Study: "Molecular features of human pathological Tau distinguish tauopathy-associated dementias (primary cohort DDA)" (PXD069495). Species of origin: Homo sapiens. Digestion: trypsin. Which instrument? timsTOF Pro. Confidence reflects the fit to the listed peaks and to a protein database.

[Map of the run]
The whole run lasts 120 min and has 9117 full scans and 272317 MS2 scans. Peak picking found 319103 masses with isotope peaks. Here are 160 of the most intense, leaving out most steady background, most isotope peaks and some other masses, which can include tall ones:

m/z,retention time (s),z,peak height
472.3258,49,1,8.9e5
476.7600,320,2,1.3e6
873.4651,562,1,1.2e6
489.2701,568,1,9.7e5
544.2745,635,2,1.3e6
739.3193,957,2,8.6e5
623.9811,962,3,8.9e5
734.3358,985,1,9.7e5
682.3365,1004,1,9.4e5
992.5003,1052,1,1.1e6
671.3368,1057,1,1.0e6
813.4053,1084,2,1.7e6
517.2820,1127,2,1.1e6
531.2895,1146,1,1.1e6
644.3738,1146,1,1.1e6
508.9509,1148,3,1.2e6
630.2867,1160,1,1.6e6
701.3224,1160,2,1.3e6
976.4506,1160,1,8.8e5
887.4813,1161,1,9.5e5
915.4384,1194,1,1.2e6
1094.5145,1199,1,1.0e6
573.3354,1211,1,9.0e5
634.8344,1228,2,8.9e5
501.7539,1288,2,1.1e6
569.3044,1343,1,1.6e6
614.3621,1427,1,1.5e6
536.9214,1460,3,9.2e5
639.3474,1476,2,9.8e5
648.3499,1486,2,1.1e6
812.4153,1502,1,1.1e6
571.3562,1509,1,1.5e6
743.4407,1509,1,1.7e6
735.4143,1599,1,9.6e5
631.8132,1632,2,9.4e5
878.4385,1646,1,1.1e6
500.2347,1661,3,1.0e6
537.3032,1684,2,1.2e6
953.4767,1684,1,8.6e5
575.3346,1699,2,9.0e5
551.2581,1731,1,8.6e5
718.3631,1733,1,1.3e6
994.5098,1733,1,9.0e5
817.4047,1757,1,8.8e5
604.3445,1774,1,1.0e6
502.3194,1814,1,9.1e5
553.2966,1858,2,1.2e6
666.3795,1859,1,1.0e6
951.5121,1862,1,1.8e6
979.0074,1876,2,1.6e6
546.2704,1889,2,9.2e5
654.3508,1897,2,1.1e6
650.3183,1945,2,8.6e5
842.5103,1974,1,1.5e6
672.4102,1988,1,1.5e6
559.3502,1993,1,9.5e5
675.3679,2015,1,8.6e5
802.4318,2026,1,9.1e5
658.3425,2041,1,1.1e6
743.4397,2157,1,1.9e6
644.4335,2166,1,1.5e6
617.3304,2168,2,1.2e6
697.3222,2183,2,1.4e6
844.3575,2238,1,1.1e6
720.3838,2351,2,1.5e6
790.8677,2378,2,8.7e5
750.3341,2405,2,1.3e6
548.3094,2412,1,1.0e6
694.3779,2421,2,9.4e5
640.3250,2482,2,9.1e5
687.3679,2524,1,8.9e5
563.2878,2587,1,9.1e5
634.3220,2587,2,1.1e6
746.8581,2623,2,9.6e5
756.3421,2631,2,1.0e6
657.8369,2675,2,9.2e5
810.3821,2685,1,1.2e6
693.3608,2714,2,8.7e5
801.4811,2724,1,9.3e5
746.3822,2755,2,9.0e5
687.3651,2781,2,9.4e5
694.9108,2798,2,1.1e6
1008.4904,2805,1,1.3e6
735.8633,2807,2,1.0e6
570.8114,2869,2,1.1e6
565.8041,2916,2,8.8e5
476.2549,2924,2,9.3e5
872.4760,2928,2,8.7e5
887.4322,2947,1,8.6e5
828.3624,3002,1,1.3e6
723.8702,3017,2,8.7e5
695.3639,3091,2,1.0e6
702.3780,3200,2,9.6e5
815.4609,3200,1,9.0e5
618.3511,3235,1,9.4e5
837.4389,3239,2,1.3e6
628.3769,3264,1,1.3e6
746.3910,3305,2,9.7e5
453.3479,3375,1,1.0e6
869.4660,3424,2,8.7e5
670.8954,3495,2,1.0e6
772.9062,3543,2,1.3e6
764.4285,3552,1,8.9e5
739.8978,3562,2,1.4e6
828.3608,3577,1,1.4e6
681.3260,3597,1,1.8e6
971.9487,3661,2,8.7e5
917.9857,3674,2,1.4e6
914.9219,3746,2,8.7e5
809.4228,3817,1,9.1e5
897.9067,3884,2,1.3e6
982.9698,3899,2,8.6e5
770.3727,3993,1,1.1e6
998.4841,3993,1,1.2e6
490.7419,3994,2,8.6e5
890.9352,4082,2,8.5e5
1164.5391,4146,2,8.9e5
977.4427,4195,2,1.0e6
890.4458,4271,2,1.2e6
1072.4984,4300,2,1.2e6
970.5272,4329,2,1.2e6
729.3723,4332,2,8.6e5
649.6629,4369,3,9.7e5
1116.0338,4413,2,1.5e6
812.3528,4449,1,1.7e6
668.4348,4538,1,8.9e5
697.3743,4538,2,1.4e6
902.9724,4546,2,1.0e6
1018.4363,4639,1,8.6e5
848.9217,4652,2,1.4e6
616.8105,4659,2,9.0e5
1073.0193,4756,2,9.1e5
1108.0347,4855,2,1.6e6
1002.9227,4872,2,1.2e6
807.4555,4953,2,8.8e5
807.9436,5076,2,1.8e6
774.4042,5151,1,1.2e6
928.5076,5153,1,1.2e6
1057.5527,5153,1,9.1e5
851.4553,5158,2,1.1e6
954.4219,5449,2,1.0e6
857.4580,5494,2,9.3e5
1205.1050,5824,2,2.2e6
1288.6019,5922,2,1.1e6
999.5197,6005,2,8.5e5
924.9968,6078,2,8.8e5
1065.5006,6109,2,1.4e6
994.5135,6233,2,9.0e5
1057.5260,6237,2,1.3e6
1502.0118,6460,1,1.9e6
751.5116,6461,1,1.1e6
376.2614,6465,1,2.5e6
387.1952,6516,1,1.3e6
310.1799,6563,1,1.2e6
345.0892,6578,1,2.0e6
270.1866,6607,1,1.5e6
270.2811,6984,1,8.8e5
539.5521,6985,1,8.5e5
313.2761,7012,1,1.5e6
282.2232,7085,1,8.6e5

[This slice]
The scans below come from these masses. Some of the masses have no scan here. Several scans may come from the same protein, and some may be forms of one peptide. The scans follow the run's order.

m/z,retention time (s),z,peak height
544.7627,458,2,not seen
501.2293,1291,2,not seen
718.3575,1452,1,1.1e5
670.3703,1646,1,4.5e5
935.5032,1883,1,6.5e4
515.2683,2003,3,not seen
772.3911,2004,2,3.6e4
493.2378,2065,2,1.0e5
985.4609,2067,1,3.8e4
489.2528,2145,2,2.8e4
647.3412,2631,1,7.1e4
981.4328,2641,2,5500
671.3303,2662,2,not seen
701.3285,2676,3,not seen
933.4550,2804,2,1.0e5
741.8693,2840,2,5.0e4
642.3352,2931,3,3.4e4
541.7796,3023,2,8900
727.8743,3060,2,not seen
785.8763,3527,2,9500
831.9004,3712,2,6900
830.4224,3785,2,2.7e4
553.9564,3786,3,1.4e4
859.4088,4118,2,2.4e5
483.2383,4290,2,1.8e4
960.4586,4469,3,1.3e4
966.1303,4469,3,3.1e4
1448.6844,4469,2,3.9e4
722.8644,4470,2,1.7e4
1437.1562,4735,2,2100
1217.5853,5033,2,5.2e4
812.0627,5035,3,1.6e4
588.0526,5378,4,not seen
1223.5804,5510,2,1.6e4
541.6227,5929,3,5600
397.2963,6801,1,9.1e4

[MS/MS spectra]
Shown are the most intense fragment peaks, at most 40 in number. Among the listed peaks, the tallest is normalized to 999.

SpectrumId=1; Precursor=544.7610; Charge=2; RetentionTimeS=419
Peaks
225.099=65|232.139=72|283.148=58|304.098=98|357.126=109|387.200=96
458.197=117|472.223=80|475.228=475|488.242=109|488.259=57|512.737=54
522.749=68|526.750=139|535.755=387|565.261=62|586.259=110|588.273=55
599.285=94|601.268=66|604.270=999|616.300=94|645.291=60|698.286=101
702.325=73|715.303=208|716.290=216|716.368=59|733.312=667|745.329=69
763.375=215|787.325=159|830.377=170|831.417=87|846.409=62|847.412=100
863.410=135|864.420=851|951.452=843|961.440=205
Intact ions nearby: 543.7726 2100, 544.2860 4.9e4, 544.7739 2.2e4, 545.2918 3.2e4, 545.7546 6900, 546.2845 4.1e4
Leading candidate: HSTFQTPDR (confidence 99%)
Protein: Protein kinase C gamma type (PRKCG, P05129)
Assigned peaks:
y7	864.420
y8	951.452
p-H2O++	535.755
y6	763.375
y4	488.242
y3	387.200
y5-NH3	599.285
y5	616.300
b6	702.325
b5	601.268
b2	225.099
y7-H2O	846.409

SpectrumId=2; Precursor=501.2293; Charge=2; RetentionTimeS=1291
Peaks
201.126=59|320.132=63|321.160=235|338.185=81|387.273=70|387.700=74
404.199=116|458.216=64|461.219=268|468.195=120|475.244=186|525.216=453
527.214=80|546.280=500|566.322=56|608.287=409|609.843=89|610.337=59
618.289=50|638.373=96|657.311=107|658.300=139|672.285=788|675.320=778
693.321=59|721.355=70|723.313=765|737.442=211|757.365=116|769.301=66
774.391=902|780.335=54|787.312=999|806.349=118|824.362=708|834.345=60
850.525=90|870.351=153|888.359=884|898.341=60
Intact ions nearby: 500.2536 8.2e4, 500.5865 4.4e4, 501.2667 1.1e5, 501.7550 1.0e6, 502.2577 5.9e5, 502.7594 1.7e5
Leading candidate: ITDFGM(+15.99)C(+71.04)K (confidence 99%)
Protein: Protein kinase C gamma type (PRKCG, P05129)
Assigned peaks:
y6	787.312
y7	888.359
y5	672.285
y6-CH4SO	723.313
y7-CH4SO	824.362
y4	525.216
y5-CH4SO	608.287
y4-CH4SO	461.219
y2	321.160
y7-H2O	870.351
y3	468.195
y3-CH4SO	404.199
y6-H2O	769.301
Probably mixed in: DIVEAHYR [z=2] - y2 338.185, y3 475.244, y4 546.280, y5 675.320, y6 774.391

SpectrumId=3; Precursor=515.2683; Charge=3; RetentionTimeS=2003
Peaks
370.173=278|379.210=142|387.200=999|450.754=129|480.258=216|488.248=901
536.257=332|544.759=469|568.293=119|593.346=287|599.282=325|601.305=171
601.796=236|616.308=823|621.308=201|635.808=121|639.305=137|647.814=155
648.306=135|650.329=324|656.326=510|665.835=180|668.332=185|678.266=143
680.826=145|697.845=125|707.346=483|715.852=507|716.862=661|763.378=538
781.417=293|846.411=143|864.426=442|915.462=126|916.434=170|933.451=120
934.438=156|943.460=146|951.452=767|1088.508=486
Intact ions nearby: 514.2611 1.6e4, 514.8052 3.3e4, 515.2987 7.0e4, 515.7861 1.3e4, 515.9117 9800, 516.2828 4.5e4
Against scan 1, this peptide measures about 455.28 Da heavier. Recurring here: that scan's y3, y4, y5, y6, y7 and y8.
Leading candidate: LTQLHSTFQTPDR (confidence 99%)
Protein: Protein kinase C gamma type (PRKCG, P05129)
Assigned peaks:
y3	387.200
y4	488.248
y5	616.308
y8	951.452
y6	763.378
y11-H2O++	656.326
y12++	715.852
y9	1088.508
y12-NH3++	707.346
y9++	544.759
y7	864.426
y5-NH3	599.282
b7	781.417
b5	593.346
y3-NH3	370.173
TQLH internal	480.258
y10++	601.305
y8-NH3	934.438
y7-H2O	846.411
QLH internal	379.210
y8-H2O	933.451

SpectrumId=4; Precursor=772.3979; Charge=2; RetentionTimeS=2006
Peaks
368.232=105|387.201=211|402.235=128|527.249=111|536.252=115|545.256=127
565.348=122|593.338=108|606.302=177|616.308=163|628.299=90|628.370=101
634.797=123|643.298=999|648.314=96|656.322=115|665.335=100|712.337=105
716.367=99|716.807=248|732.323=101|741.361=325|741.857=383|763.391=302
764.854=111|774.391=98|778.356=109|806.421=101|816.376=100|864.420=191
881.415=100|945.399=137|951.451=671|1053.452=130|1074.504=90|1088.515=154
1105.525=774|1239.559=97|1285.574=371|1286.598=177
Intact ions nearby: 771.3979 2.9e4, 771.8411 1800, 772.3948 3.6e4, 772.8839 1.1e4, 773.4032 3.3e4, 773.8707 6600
The same neutral mass as scan 3, at another charge and at about the same time. Recurring here: that scan's b5, y3, y5, y7, y8 and y9.
Leading candidate: LTQLHSTFQTPDR (confidence 99%)
Protein: Protein kinase C gamma type (PRKCG, P05129)
Assigned peaks:
y8	951.451
p-H2O++	763.391
y3	387.201
y7	864.420
y5	616.308
y9	1088.515
a5	565.348
y9-NH3++	536.252
y11-H2O++	656.322
b5	593.338
y11++	665.335

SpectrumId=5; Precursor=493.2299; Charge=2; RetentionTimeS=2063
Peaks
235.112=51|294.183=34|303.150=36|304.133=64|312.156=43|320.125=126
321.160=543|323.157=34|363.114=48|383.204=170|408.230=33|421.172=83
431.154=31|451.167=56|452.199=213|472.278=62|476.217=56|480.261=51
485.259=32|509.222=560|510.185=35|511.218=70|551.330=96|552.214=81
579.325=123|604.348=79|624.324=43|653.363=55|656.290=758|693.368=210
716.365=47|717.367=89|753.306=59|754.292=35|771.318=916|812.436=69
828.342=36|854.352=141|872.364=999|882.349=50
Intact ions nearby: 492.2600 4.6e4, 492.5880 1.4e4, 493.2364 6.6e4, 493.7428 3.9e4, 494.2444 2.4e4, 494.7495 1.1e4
Relative to scan 2, the neutral mass is about 16.00 Da lighter. The peaks in common include that scan's y2. Shifted by that mass: that scan's y3 to 452.199, y4 to 509.222, y5 to 656.290, y6 to 771.318, y7 to 872.364.
Leading candidate: ITDFGMC(+71.04)K (confidence 99%)
Protein: Protein kinase C gamma type (PRKCG, P05129)
Assigned peaks:
y7	872.364
y6	771.318
y5	656.290
y4	509.222
y2	321.160
y3	452.199
y7-H2O	854.352
DFG internal	320.125
TDFG internal	421.172
y2-NH3	304.133
y6-H2O	753.306
DFGM internal	451.167
GMC(+71.04) internal	363.114
b3-H2O	312.156
y2-H2O	303.150
FGMC(+71.04) internal	510.185
y6-NH3	754.292

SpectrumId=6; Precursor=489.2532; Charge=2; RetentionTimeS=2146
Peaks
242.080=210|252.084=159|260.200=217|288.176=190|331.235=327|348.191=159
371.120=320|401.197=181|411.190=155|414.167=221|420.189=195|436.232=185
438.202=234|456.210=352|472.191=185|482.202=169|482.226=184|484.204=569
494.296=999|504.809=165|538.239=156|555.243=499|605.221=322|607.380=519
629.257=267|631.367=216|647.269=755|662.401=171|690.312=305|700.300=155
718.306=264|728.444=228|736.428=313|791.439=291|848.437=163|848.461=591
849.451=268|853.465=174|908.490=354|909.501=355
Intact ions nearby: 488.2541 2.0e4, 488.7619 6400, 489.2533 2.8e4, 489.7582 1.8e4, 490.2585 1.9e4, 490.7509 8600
Leading candidate: GS(-18.01)DELYAIK (confidence 45%); alternatively GSD(-18.01)ELYAIK (confidence 40%); alternatively other (confidence 15%)
The doubt is over which residue is modified.
Protein: Protein kinase C gamma type (PRKCG, P05129)
Assigned peaks (top candidate):
y4	494.296
b6	647.269
b5	484.204
y5	607.380
a5	456.210
y3	331.235
b4	371.120
y6	736.428
a7	690.312
b6-H2O	629.257
b7	718.306
y2	260.200
b3	242.080
LYA internal	348.191
b7-H2O	700.300

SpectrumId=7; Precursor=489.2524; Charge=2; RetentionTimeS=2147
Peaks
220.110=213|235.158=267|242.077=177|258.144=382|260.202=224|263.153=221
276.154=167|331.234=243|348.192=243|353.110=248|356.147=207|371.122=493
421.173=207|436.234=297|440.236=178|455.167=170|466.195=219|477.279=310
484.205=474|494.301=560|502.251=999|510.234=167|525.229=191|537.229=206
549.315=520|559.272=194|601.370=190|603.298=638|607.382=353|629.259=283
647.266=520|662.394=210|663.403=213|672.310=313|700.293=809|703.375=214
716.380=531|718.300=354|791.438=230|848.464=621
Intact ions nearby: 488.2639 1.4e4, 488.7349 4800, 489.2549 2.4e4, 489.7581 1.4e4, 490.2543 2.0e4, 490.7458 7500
Leading candidate: GSDE(-18.01)LYAIK (confidence 40%); alternatively GS(-18.01)DELYAIK (confidence 25%); alternatively GSD(-18.01)ELYAIK (confidence 20%)
The doubt is over which residue is modified.
Protein: Protein kinase C gamma type (PRKCG, P05129)
Assigned peaks (top candidate):
b7-H2O	700.293
y4	494.301
b6	647.266
b4	371.122
b5	484.205
b7	718.300
y5	607.382
y4-NH3	477.279
b6-H2O	629.259
b4-H2O	353.110
y3	331.234
LYA internal	348.192
y2	260.202
b5-H2O	466.195
b3-H2O	242.077

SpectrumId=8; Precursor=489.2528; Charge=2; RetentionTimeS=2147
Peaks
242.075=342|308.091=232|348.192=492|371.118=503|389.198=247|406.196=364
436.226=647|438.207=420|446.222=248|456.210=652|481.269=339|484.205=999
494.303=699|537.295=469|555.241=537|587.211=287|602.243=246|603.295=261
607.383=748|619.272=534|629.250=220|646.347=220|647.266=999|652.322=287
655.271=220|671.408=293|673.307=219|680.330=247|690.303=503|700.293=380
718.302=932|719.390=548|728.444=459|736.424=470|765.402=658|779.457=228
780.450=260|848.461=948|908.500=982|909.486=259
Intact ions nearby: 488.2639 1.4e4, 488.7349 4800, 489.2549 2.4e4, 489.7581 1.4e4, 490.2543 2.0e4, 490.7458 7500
Leading candidate: GS(-18.01)DELYAIK (confidence 45%); alternatively GSD(-18.01)ELYAIK (confidence 40%)
The doubt is over which residue is modified.
Protein: Protein kinase C gamma type (PRKCG, P05129)
Assigned peaks (top candidate):
b5	484.205
b6	647.266
b7	718.302
y5	607.383
y4	494.303
a5	456.210
y6-NH3	719.390
a6	619.272
b4	371.118
LYA internal	348.192
y6	736.424
b7-H2O	700.293
ELY internal	406.196
b3	242.075
b6-H2O	629.250

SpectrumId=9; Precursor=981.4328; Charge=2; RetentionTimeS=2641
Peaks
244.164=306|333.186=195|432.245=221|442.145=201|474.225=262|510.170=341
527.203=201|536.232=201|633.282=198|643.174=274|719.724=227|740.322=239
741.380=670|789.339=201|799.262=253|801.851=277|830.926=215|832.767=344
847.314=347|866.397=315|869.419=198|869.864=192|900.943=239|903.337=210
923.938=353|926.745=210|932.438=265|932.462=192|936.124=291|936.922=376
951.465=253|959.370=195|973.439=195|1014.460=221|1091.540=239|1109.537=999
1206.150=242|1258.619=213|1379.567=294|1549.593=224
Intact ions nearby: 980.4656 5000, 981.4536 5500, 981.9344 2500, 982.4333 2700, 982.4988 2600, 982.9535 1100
Leading candidate: M(+15.99)GPSSS(+79.97)PIPSPSPSPTDPK (confidence 30%); alternatively M(+15.99)GPSS(+79.97)SPIPSPSPSPTDPK (confidence 5%); alternatively MGP(+15.99)SSS(+79.97)PIPSPSPSPTDPK (confidence 5%); alternatively other (confidence 60%)
The doubt is over which residue is modified.
Protein: Protein kinase C gamma type (PRKCG, P05129), if the peptide is right
Assigned peaks (top candidate):
y11	1109.537
y7	741.380
y2	244.164
b6	643.174
p-H3PO4++	932.438
y11-H2O	1091.540

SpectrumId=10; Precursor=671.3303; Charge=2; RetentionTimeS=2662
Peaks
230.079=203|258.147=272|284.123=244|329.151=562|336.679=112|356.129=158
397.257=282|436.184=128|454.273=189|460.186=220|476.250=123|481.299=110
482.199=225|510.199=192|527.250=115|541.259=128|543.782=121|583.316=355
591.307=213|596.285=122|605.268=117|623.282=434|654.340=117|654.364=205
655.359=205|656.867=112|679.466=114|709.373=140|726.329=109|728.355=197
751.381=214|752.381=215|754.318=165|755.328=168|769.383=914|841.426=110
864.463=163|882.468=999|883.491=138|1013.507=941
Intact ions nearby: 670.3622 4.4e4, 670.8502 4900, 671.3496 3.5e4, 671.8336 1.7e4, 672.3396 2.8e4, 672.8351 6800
Leading candidate: DNVMLDAEGHIK (confidence 99%)
Protein: Protein kinase C gamma type (PRKCG, P05129)
Assigned peaks:
y8	882.468
y9	1013.507
y7	769.383
b3	329.151
y5	583.316
y3	397.257
b4	460.186
y7-H2O	751.381
y6	654.364
b2	230.079
y4	454.273
y8-H2O	864.463

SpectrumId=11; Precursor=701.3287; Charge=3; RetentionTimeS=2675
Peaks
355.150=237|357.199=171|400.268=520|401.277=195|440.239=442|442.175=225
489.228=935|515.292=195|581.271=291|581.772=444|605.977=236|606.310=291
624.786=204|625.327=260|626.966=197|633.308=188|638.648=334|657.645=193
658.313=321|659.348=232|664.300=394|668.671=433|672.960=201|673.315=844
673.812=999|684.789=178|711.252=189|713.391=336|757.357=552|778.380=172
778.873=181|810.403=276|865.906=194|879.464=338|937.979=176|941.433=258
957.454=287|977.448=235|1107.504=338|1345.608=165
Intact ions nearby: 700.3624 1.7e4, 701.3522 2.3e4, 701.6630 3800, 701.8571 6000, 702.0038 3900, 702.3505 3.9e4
Leading candidate: MGPSSSPIPSPSPS(+79.97)PTDPKR (confidence 90%)
Protein: Protein kinase C gamma type (PRKCG, P05129)
Assigned peaks:
y12++ iso1	673.812
y8++	489.228
y12++	673.315
b8	757.357
y3	400.268
y8-H3PO4++	440.239
p-H3PO4+++	668.671
y12-H2O++	664.300
y8-H3PO4	879.464
b12-H2O	1107.504
y6	713.391
y10++	581.271
y18++	957.454
b10	941.433
b4-H2O	355.150
y8	977.448
b5-H2O	442.175
y11++	624.786
y4	515.292
y19+++	657.645
y14++	778.380
y6++	357.199
y12	1345.608

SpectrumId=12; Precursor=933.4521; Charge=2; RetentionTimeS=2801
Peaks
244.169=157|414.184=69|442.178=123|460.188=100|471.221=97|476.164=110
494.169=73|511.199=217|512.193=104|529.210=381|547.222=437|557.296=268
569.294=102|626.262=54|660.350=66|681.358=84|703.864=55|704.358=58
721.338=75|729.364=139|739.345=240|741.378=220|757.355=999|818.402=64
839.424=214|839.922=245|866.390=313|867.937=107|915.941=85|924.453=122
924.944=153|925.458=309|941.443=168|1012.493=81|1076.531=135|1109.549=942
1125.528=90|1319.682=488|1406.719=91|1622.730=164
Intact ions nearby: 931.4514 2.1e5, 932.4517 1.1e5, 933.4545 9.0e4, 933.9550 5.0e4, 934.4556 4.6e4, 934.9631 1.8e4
Relative to scan 11, the neutral mass is about 236.07 Da lighter. The peaks in common include that scan's b8 and b10. Shifted by that mass, divided by the ion's charge: scan 11's y8 to 741.378 (y7 here), y12 to 1109.549 (y11 here), y14++ to 660.350 (y13++ here), y18++ to 839.424 (y17++ here).
Leading candidate: MGPSSSPIPSPSPSPTDPK (confidence 99%)
Protein: Protein kinase C gamma type (PRKCG, P05129)
Assigned peaks:
b8	757.355
y11	1109.549
y13	1319.682
b6	547.222
b6-H2O	529.210
y9	925.458
y5	557.296
y17++ iso1	839.922
b8-H2O	739.345
y7	741.378
y17++	839.424
b10	941.443
b17	1622.730
y2	244.169
p-NH3++	924.944
a8	729.364
b5-H2O	442.178
p-H2O++	924.453
y18++	867.937
PSSSPI internal	569.294
b5	460.188
y14	1406.719
b12	1125.528
y10	1012.493
y13++	660.350
y14++	703.864
b7-H2O	626.262

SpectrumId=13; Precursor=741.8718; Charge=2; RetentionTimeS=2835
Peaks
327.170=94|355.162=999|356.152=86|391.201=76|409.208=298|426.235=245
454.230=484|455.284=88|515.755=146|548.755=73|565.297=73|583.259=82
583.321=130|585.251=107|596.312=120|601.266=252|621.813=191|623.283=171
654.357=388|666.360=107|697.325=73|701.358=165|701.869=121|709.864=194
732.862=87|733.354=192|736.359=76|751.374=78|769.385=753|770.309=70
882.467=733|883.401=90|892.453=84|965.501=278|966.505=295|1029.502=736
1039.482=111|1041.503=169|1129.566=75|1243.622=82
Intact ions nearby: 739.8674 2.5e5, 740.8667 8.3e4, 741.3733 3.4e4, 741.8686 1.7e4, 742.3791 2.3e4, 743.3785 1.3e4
Leading candidate: no peptide assigned

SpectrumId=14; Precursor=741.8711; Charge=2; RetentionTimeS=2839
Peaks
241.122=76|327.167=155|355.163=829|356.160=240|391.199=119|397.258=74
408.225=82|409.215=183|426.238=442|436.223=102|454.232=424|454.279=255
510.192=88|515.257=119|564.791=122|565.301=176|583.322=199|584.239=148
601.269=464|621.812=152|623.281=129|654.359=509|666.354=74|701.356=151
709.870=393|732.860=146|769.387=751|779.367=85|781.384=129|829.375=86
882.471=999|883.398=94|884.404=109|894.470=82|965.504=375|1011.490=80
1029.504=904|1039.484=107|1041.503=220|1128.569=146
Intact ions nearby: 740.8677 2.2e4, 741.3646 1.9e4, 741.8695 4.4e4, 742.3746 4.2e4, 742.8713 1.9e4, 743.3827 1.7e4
Leading candidate: unknown

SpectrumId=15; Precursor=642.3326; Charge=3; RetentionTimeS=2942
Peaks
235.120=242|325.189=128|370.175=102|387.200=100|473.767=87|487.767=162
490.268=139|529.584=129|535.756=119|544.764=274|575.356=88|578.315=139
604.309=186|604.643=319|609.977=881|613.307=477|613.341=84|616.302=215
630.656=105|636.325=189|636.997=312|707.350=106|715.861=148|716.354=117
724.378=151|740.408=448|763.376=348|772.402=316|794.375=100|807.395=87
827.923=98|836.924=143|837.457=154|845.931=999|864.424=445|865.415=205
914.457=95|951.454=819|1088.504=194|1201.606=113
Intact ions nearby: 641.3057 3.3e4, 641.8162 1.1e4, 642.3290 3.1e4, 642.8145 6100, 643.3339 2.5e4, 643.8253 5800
Relative to scan 3, this peptide measures about 381.19 Da heavier. The peaks in common include that scan's y3, y5, y6, y7, y8, y9, y9++ and y12++.
Leading candidate: PHFLTQLHSTFQTPDR (confidence 99%)
Protein: Protein kinase C gamma type (PRKCG, P05129)
Assigned peaks:
y14++	845.931
y15+++	609.977
y8	951.454
y7	864.424
y6	763.376
y13++	772.402
y9++	544.764
b2	235.120
y5	616.302
y9	1088.504
p-H2O+++	636.325
b8++	487.767
b7	837.457
b6	724.378
y12++	715.861
y14-H2O++	836.924
FLTQ internal	490.268
b5-H2O	578.315
y9-H2O++	535.756
y10	1201.606
b6-NH3	707.350
y3-NH3	370.175
y3	387.200
y15++	914.457

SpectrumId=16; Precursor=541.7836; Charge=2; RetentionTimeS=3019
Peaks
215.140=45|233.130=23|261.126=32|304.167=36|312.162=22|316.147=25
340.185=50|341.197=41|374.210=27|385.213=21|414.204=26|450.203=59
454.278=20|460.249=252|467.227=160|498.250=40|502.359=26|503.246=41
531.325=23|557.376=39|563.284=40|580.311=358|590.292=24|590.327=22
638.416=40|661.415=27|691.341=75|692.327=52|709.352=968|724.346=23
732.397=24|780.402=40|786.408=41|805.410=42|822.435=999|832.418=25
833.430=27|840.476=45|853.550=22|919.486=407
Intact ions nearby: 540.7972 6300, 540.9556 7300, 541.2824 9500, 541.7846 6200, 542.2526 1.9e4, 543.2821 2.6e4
Leading candidate: YPLELYER (confidence 99%)
Protein: Protein kinase C gamma type (PRKCG, P05129)
Assigned peaks:
y6	822.435
y5	709.352
y7	919.486
y4	580.311
y7++	460.249
y3	467.227
y5-H2O	691.341
y3-NH3	450.203
y5-NH3	692.327
PLE internal	340.185
y6-NH3	805.410
b4	503.246
y4-NH3	563.284
y2	304.167
b2	261.126
b3	374.210
a2	233.130

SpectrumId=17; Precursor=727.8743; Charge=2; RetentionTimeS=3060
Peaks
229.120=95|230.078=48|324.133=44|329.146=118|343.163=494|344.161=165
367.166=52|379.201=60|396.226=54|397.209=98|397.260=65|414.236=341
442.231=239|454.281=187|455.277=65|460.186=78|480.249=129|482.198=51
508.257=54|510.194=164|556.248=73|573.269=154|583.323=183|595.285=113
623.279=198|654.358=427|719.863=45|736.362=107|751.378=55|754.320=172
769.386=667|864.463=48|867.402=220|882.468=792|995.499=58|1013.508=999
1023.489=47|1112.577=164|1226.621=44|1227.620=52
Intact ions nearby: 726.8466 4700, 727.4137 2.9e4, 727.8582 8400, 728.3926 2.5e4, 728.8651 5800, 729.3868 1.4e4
Against scan 10, this peptide measures about 113.09 Da heavier. Recurring here: scan 10's y3, y4, y5, y6, y7, y8 and y9. Shifted by that mass: scan 10's b2 to 343.163 (b3 here), b3 to 442.231 (b4 here), b4 to 573.269 (b5 here).
Leading candidate: LDNVMLDAEGHIK (confidence 99%)
Protein: Protein kinase C gamma type (PRKCG, P05129)
Assigned peaks:
y9	1013.508
y8	882.468
y7	769.386
b3	343.163
y6	654.358
a4	414.236
b4	442.231
y4	454.281
y5	583.323
y10	1112.577
b5	573.269
DNV internal	329.146
b2	229.120
DNVM internal	460.186
b5-NH3	556.248
y3	397.260
y9-H2O	995.499
y7-H2O	751.378
y11 iso1	1227.620
DN internal	230.078
y8-H2O	864.463
y11	1226.621
EGH internal	324.133

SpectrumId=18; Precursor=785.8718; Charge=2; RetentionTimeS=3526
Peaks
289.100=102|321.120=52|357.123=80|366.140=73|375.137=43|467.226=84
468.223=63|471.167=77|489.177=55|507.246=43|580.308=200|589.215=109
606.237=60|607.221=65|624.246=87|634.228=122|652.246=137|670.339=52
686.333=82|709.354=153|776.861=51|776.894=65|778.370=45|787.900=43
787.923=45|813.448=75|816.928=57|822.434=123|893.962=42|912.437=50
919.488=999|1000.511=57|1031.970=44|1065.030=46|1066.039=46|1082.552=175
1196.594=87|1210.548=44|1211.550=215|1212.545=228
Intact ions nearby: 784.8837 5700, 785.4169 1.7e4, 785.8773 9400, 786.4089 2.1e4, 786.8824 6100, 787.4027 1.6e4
Relative to scan 16, the neutral mass is about 488.18 Da heavier. Shared peaks include scan 16's y3, y4, y5, y6 and y7.
Leading candidate: EAC(+71.04)NYPLELYER (confidence 99%)
Protein: Protein kinase C gamma type (PRKCG, P05129)
Assigned peaks:
y7	919.488
y4	580.308
y8	1082.552
y5	709.354
b5	652.246
y6	822.434
b5-H2O	634.228
a5	624.246
y9	1196.594
y3	467.226
b3-H2O	357.123
b4-H2O	471.167
b4	489.177
p-H2O++	776.861
b3	375.137

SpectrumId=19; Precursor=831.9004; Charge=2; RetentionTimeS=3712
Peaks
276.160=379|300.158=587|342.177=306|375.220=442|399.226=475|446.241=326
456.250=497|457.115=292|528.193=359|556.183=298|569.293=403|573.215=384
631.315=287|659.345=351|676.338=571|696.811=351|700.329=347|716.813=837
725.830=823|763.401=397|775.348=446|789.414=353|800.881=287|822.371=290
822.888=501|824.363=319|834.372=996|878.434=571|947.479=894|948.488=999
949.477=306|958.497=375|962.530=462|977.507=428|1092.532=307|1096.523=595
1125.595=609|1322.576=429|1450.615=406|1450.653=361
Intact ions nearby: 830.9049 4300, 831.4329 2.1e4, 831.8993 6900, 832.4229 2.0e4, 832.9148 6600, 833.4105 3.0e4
Leading candidate: IVQDDDVDC(+71.04)TLVEK (confidence 99%)
Protein: Protein kinase C gamma type (PRKCG, P05129)
Assigned peaks:
y12-H2O++	716.813
y12++	725.830
y7	878.434
p-H2O++	822.888
b4	456.250
y13++	775.348
y3	375.220
y11	1322.576
y8	977.507
y6	763.401
y2	276.160
y12	1450.653
y9	1092.532

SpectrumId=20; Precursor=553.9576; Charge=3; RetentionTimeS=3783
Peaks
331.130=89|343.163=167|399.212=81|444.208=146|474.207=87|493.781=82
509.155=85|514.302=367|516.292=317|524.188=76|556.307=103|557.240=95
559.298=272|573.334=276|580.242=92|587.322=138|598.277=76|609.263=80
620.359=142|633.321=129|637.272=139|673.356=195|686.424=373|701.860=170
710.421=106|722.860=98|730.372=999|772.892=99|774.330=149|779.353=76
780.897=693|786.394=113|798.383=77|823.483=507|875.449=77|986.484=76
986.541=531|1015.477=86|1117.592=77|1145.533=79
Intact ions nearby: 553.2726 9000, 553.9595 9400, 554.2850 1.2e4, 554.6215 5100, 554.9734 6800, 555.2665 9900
Leading candidate: VTGGDLMYHIQQLGK (confidence 99%)
Protein: Protein kinase C gamma type (PRKCG, P05129)
Assigned peaks:
y13++	730.372
y14++	780.897
y8	986.541
y7	823.483
y6	686.424
y5	573.334
y9++	559.298
y11++	673.356
y12++	701.860
GGDL internal	343.163
y5-NH3	556.307
y8++	493.781
y9	1117.592

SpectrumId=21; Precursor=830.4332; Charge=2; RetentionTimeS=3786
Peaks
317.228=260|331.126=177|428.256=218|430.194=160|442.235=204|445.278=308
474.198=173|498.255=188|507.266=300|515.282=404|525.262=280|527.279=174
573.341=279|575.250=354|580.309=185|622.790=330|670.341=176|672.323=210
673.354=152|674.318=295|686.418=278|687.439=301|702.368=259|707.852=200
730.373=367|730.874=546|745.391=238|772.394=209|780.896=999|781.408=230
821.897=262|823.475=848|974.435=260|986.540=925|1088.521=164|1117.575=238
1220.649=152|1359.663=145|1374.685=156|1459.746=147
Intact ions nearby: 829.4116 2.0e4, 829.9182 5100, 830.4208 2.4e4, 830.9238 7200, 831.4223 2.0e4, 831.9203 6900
The same neutral mass as scan 20, at another charge and at about the same time. The peaks in common include that scan's y5, y6, y7, y8, y9, y11++, y13++ and y14++.
Leading candidate: VTGGDLMYHIQQLGK (confidence 99%)
Protein: Protein kinase C gamma type (PRKCG, P05129)
Assigned peaks:
y14++	780.896
y8	986.540
y7	823.475
y13++ iso1	730.874
y13++	730.373
y4	445.278
HIQQ internal	507.266
b7	674.318
b6-H2O	525.262
y5	573.341
y6	686.418
b9	974.435
y9	1117.575
y4-NH3	428.256
b12++	672.323
y14-NH3++	772.394
TGGD internal	331.126
b5	430.194
y11++	673.354
y13	1459.746

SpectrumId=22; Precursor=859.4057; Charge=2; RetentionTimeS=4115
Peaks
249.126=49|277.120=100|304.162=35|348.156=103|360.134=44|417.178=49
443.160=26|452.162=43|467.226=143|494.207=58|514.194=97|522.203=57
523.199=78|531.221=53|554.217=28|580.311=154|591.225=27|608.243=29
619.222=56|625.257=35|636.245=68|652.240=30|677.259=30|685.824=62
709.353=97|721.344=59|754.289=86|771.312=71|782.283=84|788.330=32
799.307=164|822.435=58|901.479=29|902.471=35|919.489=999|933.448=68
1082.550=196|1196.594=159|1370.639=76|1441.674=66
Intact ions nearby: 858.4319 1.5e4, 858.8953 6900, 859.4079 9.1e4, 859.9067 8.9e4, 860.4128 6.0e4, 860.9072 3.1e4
Against scan 18, the neutral mass is about 147.07 Da heavier. The peaks in common include that scan's y3, y4, y5, y6, y7, y8 and y9. Shifted by that mass: that scan's b3 to 522.203 (b4 here), b4 to 636.245 (b5 here), b5 to 799.307 (b6 here).
Leading candidate: FEAC(+71.04)NYPLELYER (confidence 99%)
Protein: Protein kinase C gamma type (PRKCG, P05129)
Assigned peaks:
y7	919.489
y8	1082.550
b6	799.307
y9	1196.594
y4	580.311
y3	467.226
b3	348.156
b2	277.120
y5	709.353
b6-NH3	782.283
AC(+71.04)NY internal	523.199
y10	1370.639
a6	771.312
b5	636.245
y11	1441.674
y10++	685.824
y11++	721.344
y6	822.435
a4	494.207
b4	522.203
b5-NH3	619.222
a2	249.126
AC(+71.04)N internal	360.134
C(+71.04)NY internal	452.162
y2	304.162
y7-NH3	902.471
y7-H2O	901.479

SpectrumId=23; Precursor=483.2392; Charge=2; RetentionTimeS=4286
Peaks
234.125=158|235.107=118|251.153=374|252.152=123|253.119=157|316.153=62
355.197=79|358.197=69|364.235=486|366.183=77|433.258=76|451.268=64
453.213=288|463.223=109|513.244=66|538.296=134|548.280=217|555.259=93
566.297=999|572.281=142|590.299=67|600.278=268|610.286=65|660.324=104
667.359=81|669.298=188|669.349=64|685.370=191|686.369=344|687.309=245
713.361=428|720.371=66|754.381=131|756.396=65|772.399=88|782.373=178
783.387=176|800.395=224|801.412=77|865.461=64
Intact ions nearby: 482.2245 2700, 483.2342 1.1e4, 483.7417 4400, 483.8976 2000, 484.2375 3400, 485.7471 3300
Leading candidate: LHISDFSF (confidence 99%)
Protein: Protein kinase C gamma type (PRKCG, P05129)
Assigned peaks:
b5	566.297
b3	364.235
b6	713.361
b2	251.153
HISD internal	453.213
b7	800.395
b5-H2O	548.280
a6	685.370
y2	253.119
a5	538.296
y2-H2O	235.107
ISDF internal	463.223
a7	772.399
b4-H2O	433.258
b4	451.268
ISD internal	316.153

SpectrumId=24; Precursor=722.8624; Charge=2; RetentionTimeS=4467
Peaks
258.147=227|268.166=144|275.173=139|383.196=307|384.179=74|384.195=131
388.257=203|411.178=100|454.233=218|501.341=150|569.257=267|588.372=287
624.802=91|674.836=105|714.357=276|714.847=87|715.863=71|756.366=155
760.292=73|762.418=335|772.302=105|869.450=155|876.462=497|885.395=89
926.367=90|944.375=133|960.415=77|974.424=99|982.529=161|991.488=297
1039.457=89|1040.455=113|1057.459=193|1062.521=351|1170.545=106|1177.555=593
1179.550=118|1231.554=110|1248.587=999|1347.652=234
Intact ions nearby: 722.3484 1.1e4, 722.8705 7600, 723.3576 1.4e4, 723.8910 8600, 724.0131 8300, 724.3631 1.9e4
Leading candidate: PVADADNC(+71.04)SLLQK (confidence 99%)
Protein: Protein kinase C gamma type (PRKCG, P05129)
Assigned peaks:
y11	1248.587
y10	1177.555
y7	876.462
y9	1062.521
y6	762.418
b4	383.196
y8	991.488
y5	588.372
p-NH3++	714.357
b6	569.257
y12	1347.652
y2-NH3	258.147
b5	454.233
y3	388.257
b10	1057.459
y4	501.341
b3	268.166
y2	275.173
b9	944.375
b10-H2O iso1	1040.455
y11-NH3	1231.554
b11	1170.545
y11++	624.802
b9-H2O	926.367
b10-H2O	1039.457

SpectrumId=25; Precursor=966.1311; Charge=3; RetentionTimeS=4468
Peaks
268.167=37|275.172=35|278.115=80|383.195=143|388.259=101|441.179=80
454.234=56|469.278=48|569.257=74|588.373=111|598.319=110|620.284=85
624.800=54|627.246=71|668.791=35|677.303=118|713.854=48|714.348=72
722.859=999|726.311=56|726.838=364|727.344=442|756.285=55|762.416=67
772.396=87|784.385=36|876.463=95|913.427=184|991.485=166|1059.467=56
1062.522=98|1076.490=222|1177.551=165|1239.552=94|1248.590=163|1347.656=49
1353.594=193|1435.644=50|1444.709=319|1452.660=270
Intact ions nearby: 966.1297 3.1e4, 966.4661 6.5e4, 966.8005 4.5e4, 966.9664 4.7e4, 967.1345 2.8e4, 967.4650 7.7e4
Relative to scan 24, this peptide measures about 1451.66 Da heavier. The two peak together, so the shorter may have broken off the longer in the ion source. Recurring here: that scan's y6, y7, y8, y9, y10, y11, y11++ and y12.
Leading candidate: LLNQEEGEYYNVPVADADNC(+71.04)SLLQK (confidence 99%)
Protein: Protein kinase C gamma type (PRKCG, P05129)
Assigned peaks:
y13++	722.859
y13	1444.709
b12	1452.660
b9	1076.490
b11	1353.594
b8	913.427
y8	991.485
y10	1177.551
y11	1248.590
PVAD internal	383.195
y5	588.373
b5	598.319
y3	388.259
y9	1062.522
y7	876.463
b10	1239.552
y14++	772.396
YN internal	278.115
YYN internal	441.179
PVADAD internal	569.257
y13-NH3++	714.348
y6	762.416
b9-NH3	1059.467
y11++	624.800
b12-NH3	1435.644
y12	1347.656
y13-H2O++	713.854
b4	469.278
PVA internal	268.167
b7	784.385
y2	275.172

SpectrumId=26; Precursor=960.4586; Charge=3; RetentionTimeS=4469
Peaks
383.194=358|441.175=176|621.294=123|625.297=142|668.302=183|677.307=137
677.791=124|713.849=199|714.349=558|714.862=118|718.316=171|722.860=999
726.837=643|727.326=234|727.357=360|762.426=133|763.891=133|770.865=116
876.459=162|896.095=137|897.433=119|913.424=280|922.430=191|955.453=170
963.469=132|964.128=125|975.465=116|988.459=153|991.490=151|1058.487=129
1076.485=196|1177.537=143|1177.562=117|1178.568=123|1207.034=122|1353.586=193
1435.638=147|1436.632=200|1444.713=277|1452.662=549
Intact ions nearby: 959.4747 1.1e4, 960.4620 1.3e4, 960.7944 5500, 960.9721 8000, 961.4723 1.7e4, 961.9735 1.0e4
Leading candidate: none found

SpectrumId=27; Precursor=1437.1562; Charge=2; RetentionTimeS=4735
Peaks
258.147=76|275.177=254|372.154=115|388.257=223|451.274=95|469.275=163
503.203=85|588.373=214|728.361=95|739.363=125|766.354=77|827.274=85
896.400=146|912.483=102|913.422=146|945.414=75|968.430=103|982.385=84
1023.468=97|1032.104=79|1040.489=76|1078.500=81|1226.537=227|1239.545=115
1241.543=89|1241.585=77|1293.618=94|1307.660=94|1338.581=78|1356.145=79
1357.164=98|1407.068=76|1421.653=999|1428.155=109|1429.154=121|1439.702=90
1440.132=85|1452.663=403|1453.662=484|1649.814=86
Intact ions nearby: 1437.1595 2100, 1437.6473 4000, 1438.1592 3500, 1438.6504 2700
Leading candidate: LLNQEEGEYYNVPVADADNC(+47.98)SLLQK (confidence 40%); alternatively other (confidence 60%)
Protein: Protein kinase C gamma type (PRKCG, P05129), if the peptide is right
Assigned peaks:
y13	1421.653
b12 iso1	1453.662
b12	1452.663
y3	388.257
y5	588.373
b4	469.275
b8-NH3	896.400
b8	913.422
y6	739.363
b10	1239.545
p-H2O++	1428.155
y8	968.430
y2-NH3	258.147

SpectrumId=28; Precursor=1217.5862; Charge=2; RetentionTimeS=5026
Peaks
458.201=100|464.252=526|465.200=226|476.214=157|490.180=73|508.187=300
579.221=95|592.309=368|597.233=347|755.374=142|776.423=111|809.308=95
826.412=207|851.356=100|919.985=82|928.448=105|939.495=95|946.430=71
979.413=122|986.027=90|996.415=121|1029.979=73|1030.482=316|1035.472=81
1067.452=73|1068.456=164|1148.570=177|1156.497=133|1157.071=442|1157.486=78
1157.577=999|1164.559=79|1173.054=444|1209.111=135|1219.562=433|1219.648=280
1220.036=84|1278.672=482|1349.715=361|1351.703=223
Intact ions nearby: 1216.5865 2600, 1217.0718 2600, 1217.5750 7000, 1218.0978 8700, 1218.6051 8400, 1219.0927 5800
Leading candidate: none found

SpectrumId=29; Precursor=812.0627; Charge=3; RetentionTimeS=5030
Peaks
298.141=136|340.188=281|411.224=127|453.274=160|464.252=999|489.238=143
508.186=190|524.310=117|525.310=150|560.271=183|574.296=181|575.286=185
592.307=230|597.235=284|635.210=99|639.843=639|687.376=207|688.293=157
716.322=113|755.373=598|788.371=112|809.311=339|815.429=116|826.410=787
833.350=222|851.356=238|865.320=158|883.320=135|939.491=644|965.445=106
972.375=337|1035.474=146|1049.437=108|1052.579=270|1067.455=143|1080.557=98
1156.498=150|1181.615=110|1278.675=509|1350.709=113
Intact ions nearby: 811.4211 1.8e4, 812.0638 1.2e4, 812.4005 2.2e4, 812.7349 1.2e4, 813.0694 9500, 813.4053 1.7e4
Leading candidate: TFC(+71.04)GTP(+15.99)DYIAPEIIAYQPYGK (confidence 25%); alternatively other (confidence 75%)
Protein: Protein kinase C gamma type (PRKCG, P05129) (or a close relative), if the peptide is right
Assigned peaks:
y4	464.252
y7	826.410
y8	939.491
y11++	639.843
y6	755.373
y11	1278.675
b7	809.311
b8	972.375
PEI internal	340.188
y9	1052.579
y5	592.307
PEIIAY internal	687.376
y5-NH3	575.286
PEII internal	453.274
b10	1156.498
b9-H2O	1067.455
APE internal	298.141
IAPE internal	411.224
PEIIA internal	524.310
y10	1181.615

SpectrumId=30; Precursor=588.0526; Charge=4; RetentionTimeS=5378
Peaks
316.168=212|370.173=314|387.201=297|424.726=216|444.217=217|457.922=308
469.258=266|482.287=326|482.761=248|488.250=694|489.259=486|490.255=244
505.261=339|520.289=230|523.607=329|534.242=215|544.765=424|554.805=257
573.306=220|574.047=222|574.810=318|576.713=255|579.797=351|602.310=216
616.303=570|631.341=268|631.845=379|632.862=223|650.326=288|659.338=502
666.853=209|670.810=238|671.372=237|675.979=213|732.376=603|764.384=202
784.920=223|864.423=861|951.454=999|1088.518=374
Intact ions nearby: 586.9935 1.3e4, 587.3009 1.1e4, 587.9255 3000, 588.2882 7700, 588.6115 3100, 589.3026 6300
Against scan 15, this peptide measures about 424.21 Da heavier. Recurring here: scan 15's y3, y5, y7, y8, y9 and y9++. Moved by the same mass: scan 15's b2 to 659.338 (b7 here).
Leading candidate: GPGGRPHFLTQLHSTFQTPDR (confidence 90%)
Protein: Protein kinase C gamma type (PRKCG, P05129)
Assigned peaks:
y8	951.454
y7	864.423
y4	488.250
y19+++	732.376
y5	616.303
b7	659.338
y9++	544.765
b12++ iso1	631.845
y9	1088.518
b6-NH3	505.261
b11++	574.810
y3-NH3	370.173
y3	387.201
b12++	631.341
b15-H2O++	784.920

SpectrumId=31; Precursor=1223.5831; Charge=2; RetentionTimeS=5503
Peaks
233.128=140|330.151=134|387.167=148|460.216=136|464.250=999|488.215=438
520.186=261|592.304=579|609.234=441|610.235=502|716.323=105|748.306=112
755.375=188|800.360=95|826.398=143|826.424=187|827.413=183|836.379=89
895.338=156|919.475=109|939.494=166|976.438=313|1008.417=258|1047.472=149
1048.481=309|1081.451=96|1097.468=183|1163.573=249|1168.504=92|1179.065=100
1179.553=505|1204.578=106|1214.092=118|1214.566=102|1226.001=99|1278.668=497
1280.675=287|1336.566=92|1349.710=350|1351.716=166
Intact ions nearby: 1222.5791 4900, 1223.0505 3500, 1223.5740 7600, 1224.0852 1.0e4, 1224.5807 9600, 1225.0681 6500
Leading candidate: (+27.99)-TFC(+71.04)GTPDYIAPEIIAYQPYGK (confidence 35%); alternatively other (confidence 65%)
Protein: Protein kinase C gamma type (PRKCG, P05129) (or a close relative), if the peptide is right
Assigned peaks:
y4	464.250
y5	592.304
y11	1278.668
b5	609.234
y12	1349.710
y6	755.375
b9	1097.468
y8	939.494
y7	826.398
AYQP internal	460.216
y16++	919.475
p-H2O++	1214.566
b10	1168.504

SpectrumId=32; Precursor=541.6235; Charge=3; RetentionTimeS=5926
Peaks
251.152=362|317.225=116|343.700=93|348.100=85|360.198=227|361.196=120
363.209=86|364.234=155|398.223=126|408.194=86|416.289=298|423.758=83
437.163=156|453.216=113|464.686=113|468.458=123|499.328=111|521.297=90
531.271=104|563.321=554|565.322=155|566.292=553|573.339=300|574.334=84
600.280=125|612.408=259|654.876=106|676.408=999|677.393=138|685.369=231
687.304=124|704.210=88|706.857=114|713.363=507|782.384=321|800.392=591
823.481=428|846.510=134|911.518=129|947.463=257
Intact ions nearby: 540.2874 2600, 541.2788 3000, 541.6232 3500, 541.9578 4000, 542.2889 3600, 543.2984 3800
Relative to scan 23, this peptide measures about 657.38 Da heavier. Shared peaks include that scan's b2, b3, b5, b6 and b7.
Leading candidate: LHISDFSFLM(+15.99)VLGK (confidence 99%)
Protein: Protein kinase C gamma type (PRKCG, P05129)
Assigned peaks:
y6	676.408
b7	800.392
y5	563.321
b5	566.292
b6	713.363
y7	823.481
b2	251.152
b7-H2O	782.384
y4	416.289
y6-CH4SO	612.408
b8	947.463
a6	685.369
LM(+15.99)V internal	360.198
b3	364.234
y8-CH4SO	846.510
FLM(+15.99) internal	408.194

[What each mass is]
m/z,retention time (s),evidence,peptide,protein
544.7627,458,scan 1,HSTFQTPDR,PRKCG
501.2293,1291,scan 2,ITDFGM(+15.99)C(+71.04)K,PRKCG
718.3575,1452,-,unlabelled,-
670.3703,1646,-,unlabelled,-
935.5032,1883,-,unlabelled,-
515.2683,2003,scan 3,LTQLHSTFQTPDR,PRKCG
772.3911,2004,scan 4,LTQLHSTFQTPDR,PRKCG
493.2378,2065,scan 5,ITDFGMC(+71.04)K,PRKCG
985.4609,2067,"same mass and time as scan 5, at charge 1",ITDFGMC(+71.04)K,PRKCG
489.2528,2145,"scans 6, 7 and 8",GS(-18.01)DELYAIK (site uncertain),PRKCG
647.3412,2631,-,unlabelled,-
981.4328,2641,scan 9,M(+15.99)GPSSS(+79.97)PIPSPSPSPTDPK (only a guess),"PRKCG, if the peptide is right"
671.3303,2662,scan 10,DNVMLDAEGHIK,PRKCG
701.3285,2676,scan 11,MGPSSSPIPSPSPS(+79.97)PTDPKR,PRKCG
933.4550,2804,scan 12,MGPSSSPIPSPSPSPTDPK,PRKCG
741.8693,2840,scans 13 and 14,unlabelled,-
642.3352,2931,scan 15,PHFLTQLHSTFQTPDR,PRKCG
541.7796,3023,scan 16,YPLELYER,PRKCG
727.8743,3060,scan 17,LDNVMLDAEGHIK,PRKCG
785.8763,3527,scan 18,EAC(+71.04)NYPLELYER,PRKCG
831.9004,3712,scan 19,IVQDDDVDC(+71.04)TLVEK,PRKCG
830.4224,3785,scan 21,VTGGDLMYHIQQLGK,PRKCG
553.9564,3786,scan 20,VTGGDLMYHIQQLGK,PRKCG
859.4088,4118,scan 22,FEAC(+71.04)NYPLELYER,PRKCG
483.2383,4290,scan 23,LHISDFSF,PRKCG
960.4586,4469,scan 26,unlabelled,-
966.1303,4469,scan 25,LLNQEEGEYYNVPVADADNC(+71.04)SLLQK,PRKCG
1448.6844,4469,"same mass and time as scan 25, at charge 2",LLNQEEGEYYNVPVADADNC(+71.04)SLLQK,PRKCG
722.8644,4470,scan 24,PVADADNC(+71.04)SLLQK,PRKCG
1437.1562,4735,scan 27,LLNQEEGEYYNVPVADADNC(+47.98)SLLQK (only a guess),"PRKCG, if the peptide is right"
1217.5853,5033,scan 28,unlabelled,-
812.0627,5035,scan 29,TFC(+71.04)GTP(+15.99)DYIAPEIIAYQPYGK (only a guess),"PRKCG (or a close relative), if the peptide is right"
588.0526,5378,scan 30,GPGGRPHFLTQLHSTFQTPDR,PRKCG
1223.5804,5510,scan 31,(+27.99)-TFC(+71.04)GTPDYIAPEIIAYQPYGK (only a guess),"PRKCG (or a close relative), if the peptide is right"
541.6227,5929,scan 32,LHISDFSFLM(+15.99)VLGK,PRKCG
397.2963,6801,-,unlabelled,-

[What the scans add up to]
- Scans 1, 2, 3, 4, 5, 6, 7, 8, 10, 11, 12, 15, 16, 17, 18, 19, 20, 21, 22, 23, 24, 25, 30 and 32: 19 peptides of Protein kinase C gamma type (PRKCG, P05129). These scans cover residues 277-314, 317-336, 346-359, 372-380, 387-400, 409-429, 437-451 and 483-503 of its 697 residues. Scans 9, 27, 29 and 31 may belong here too.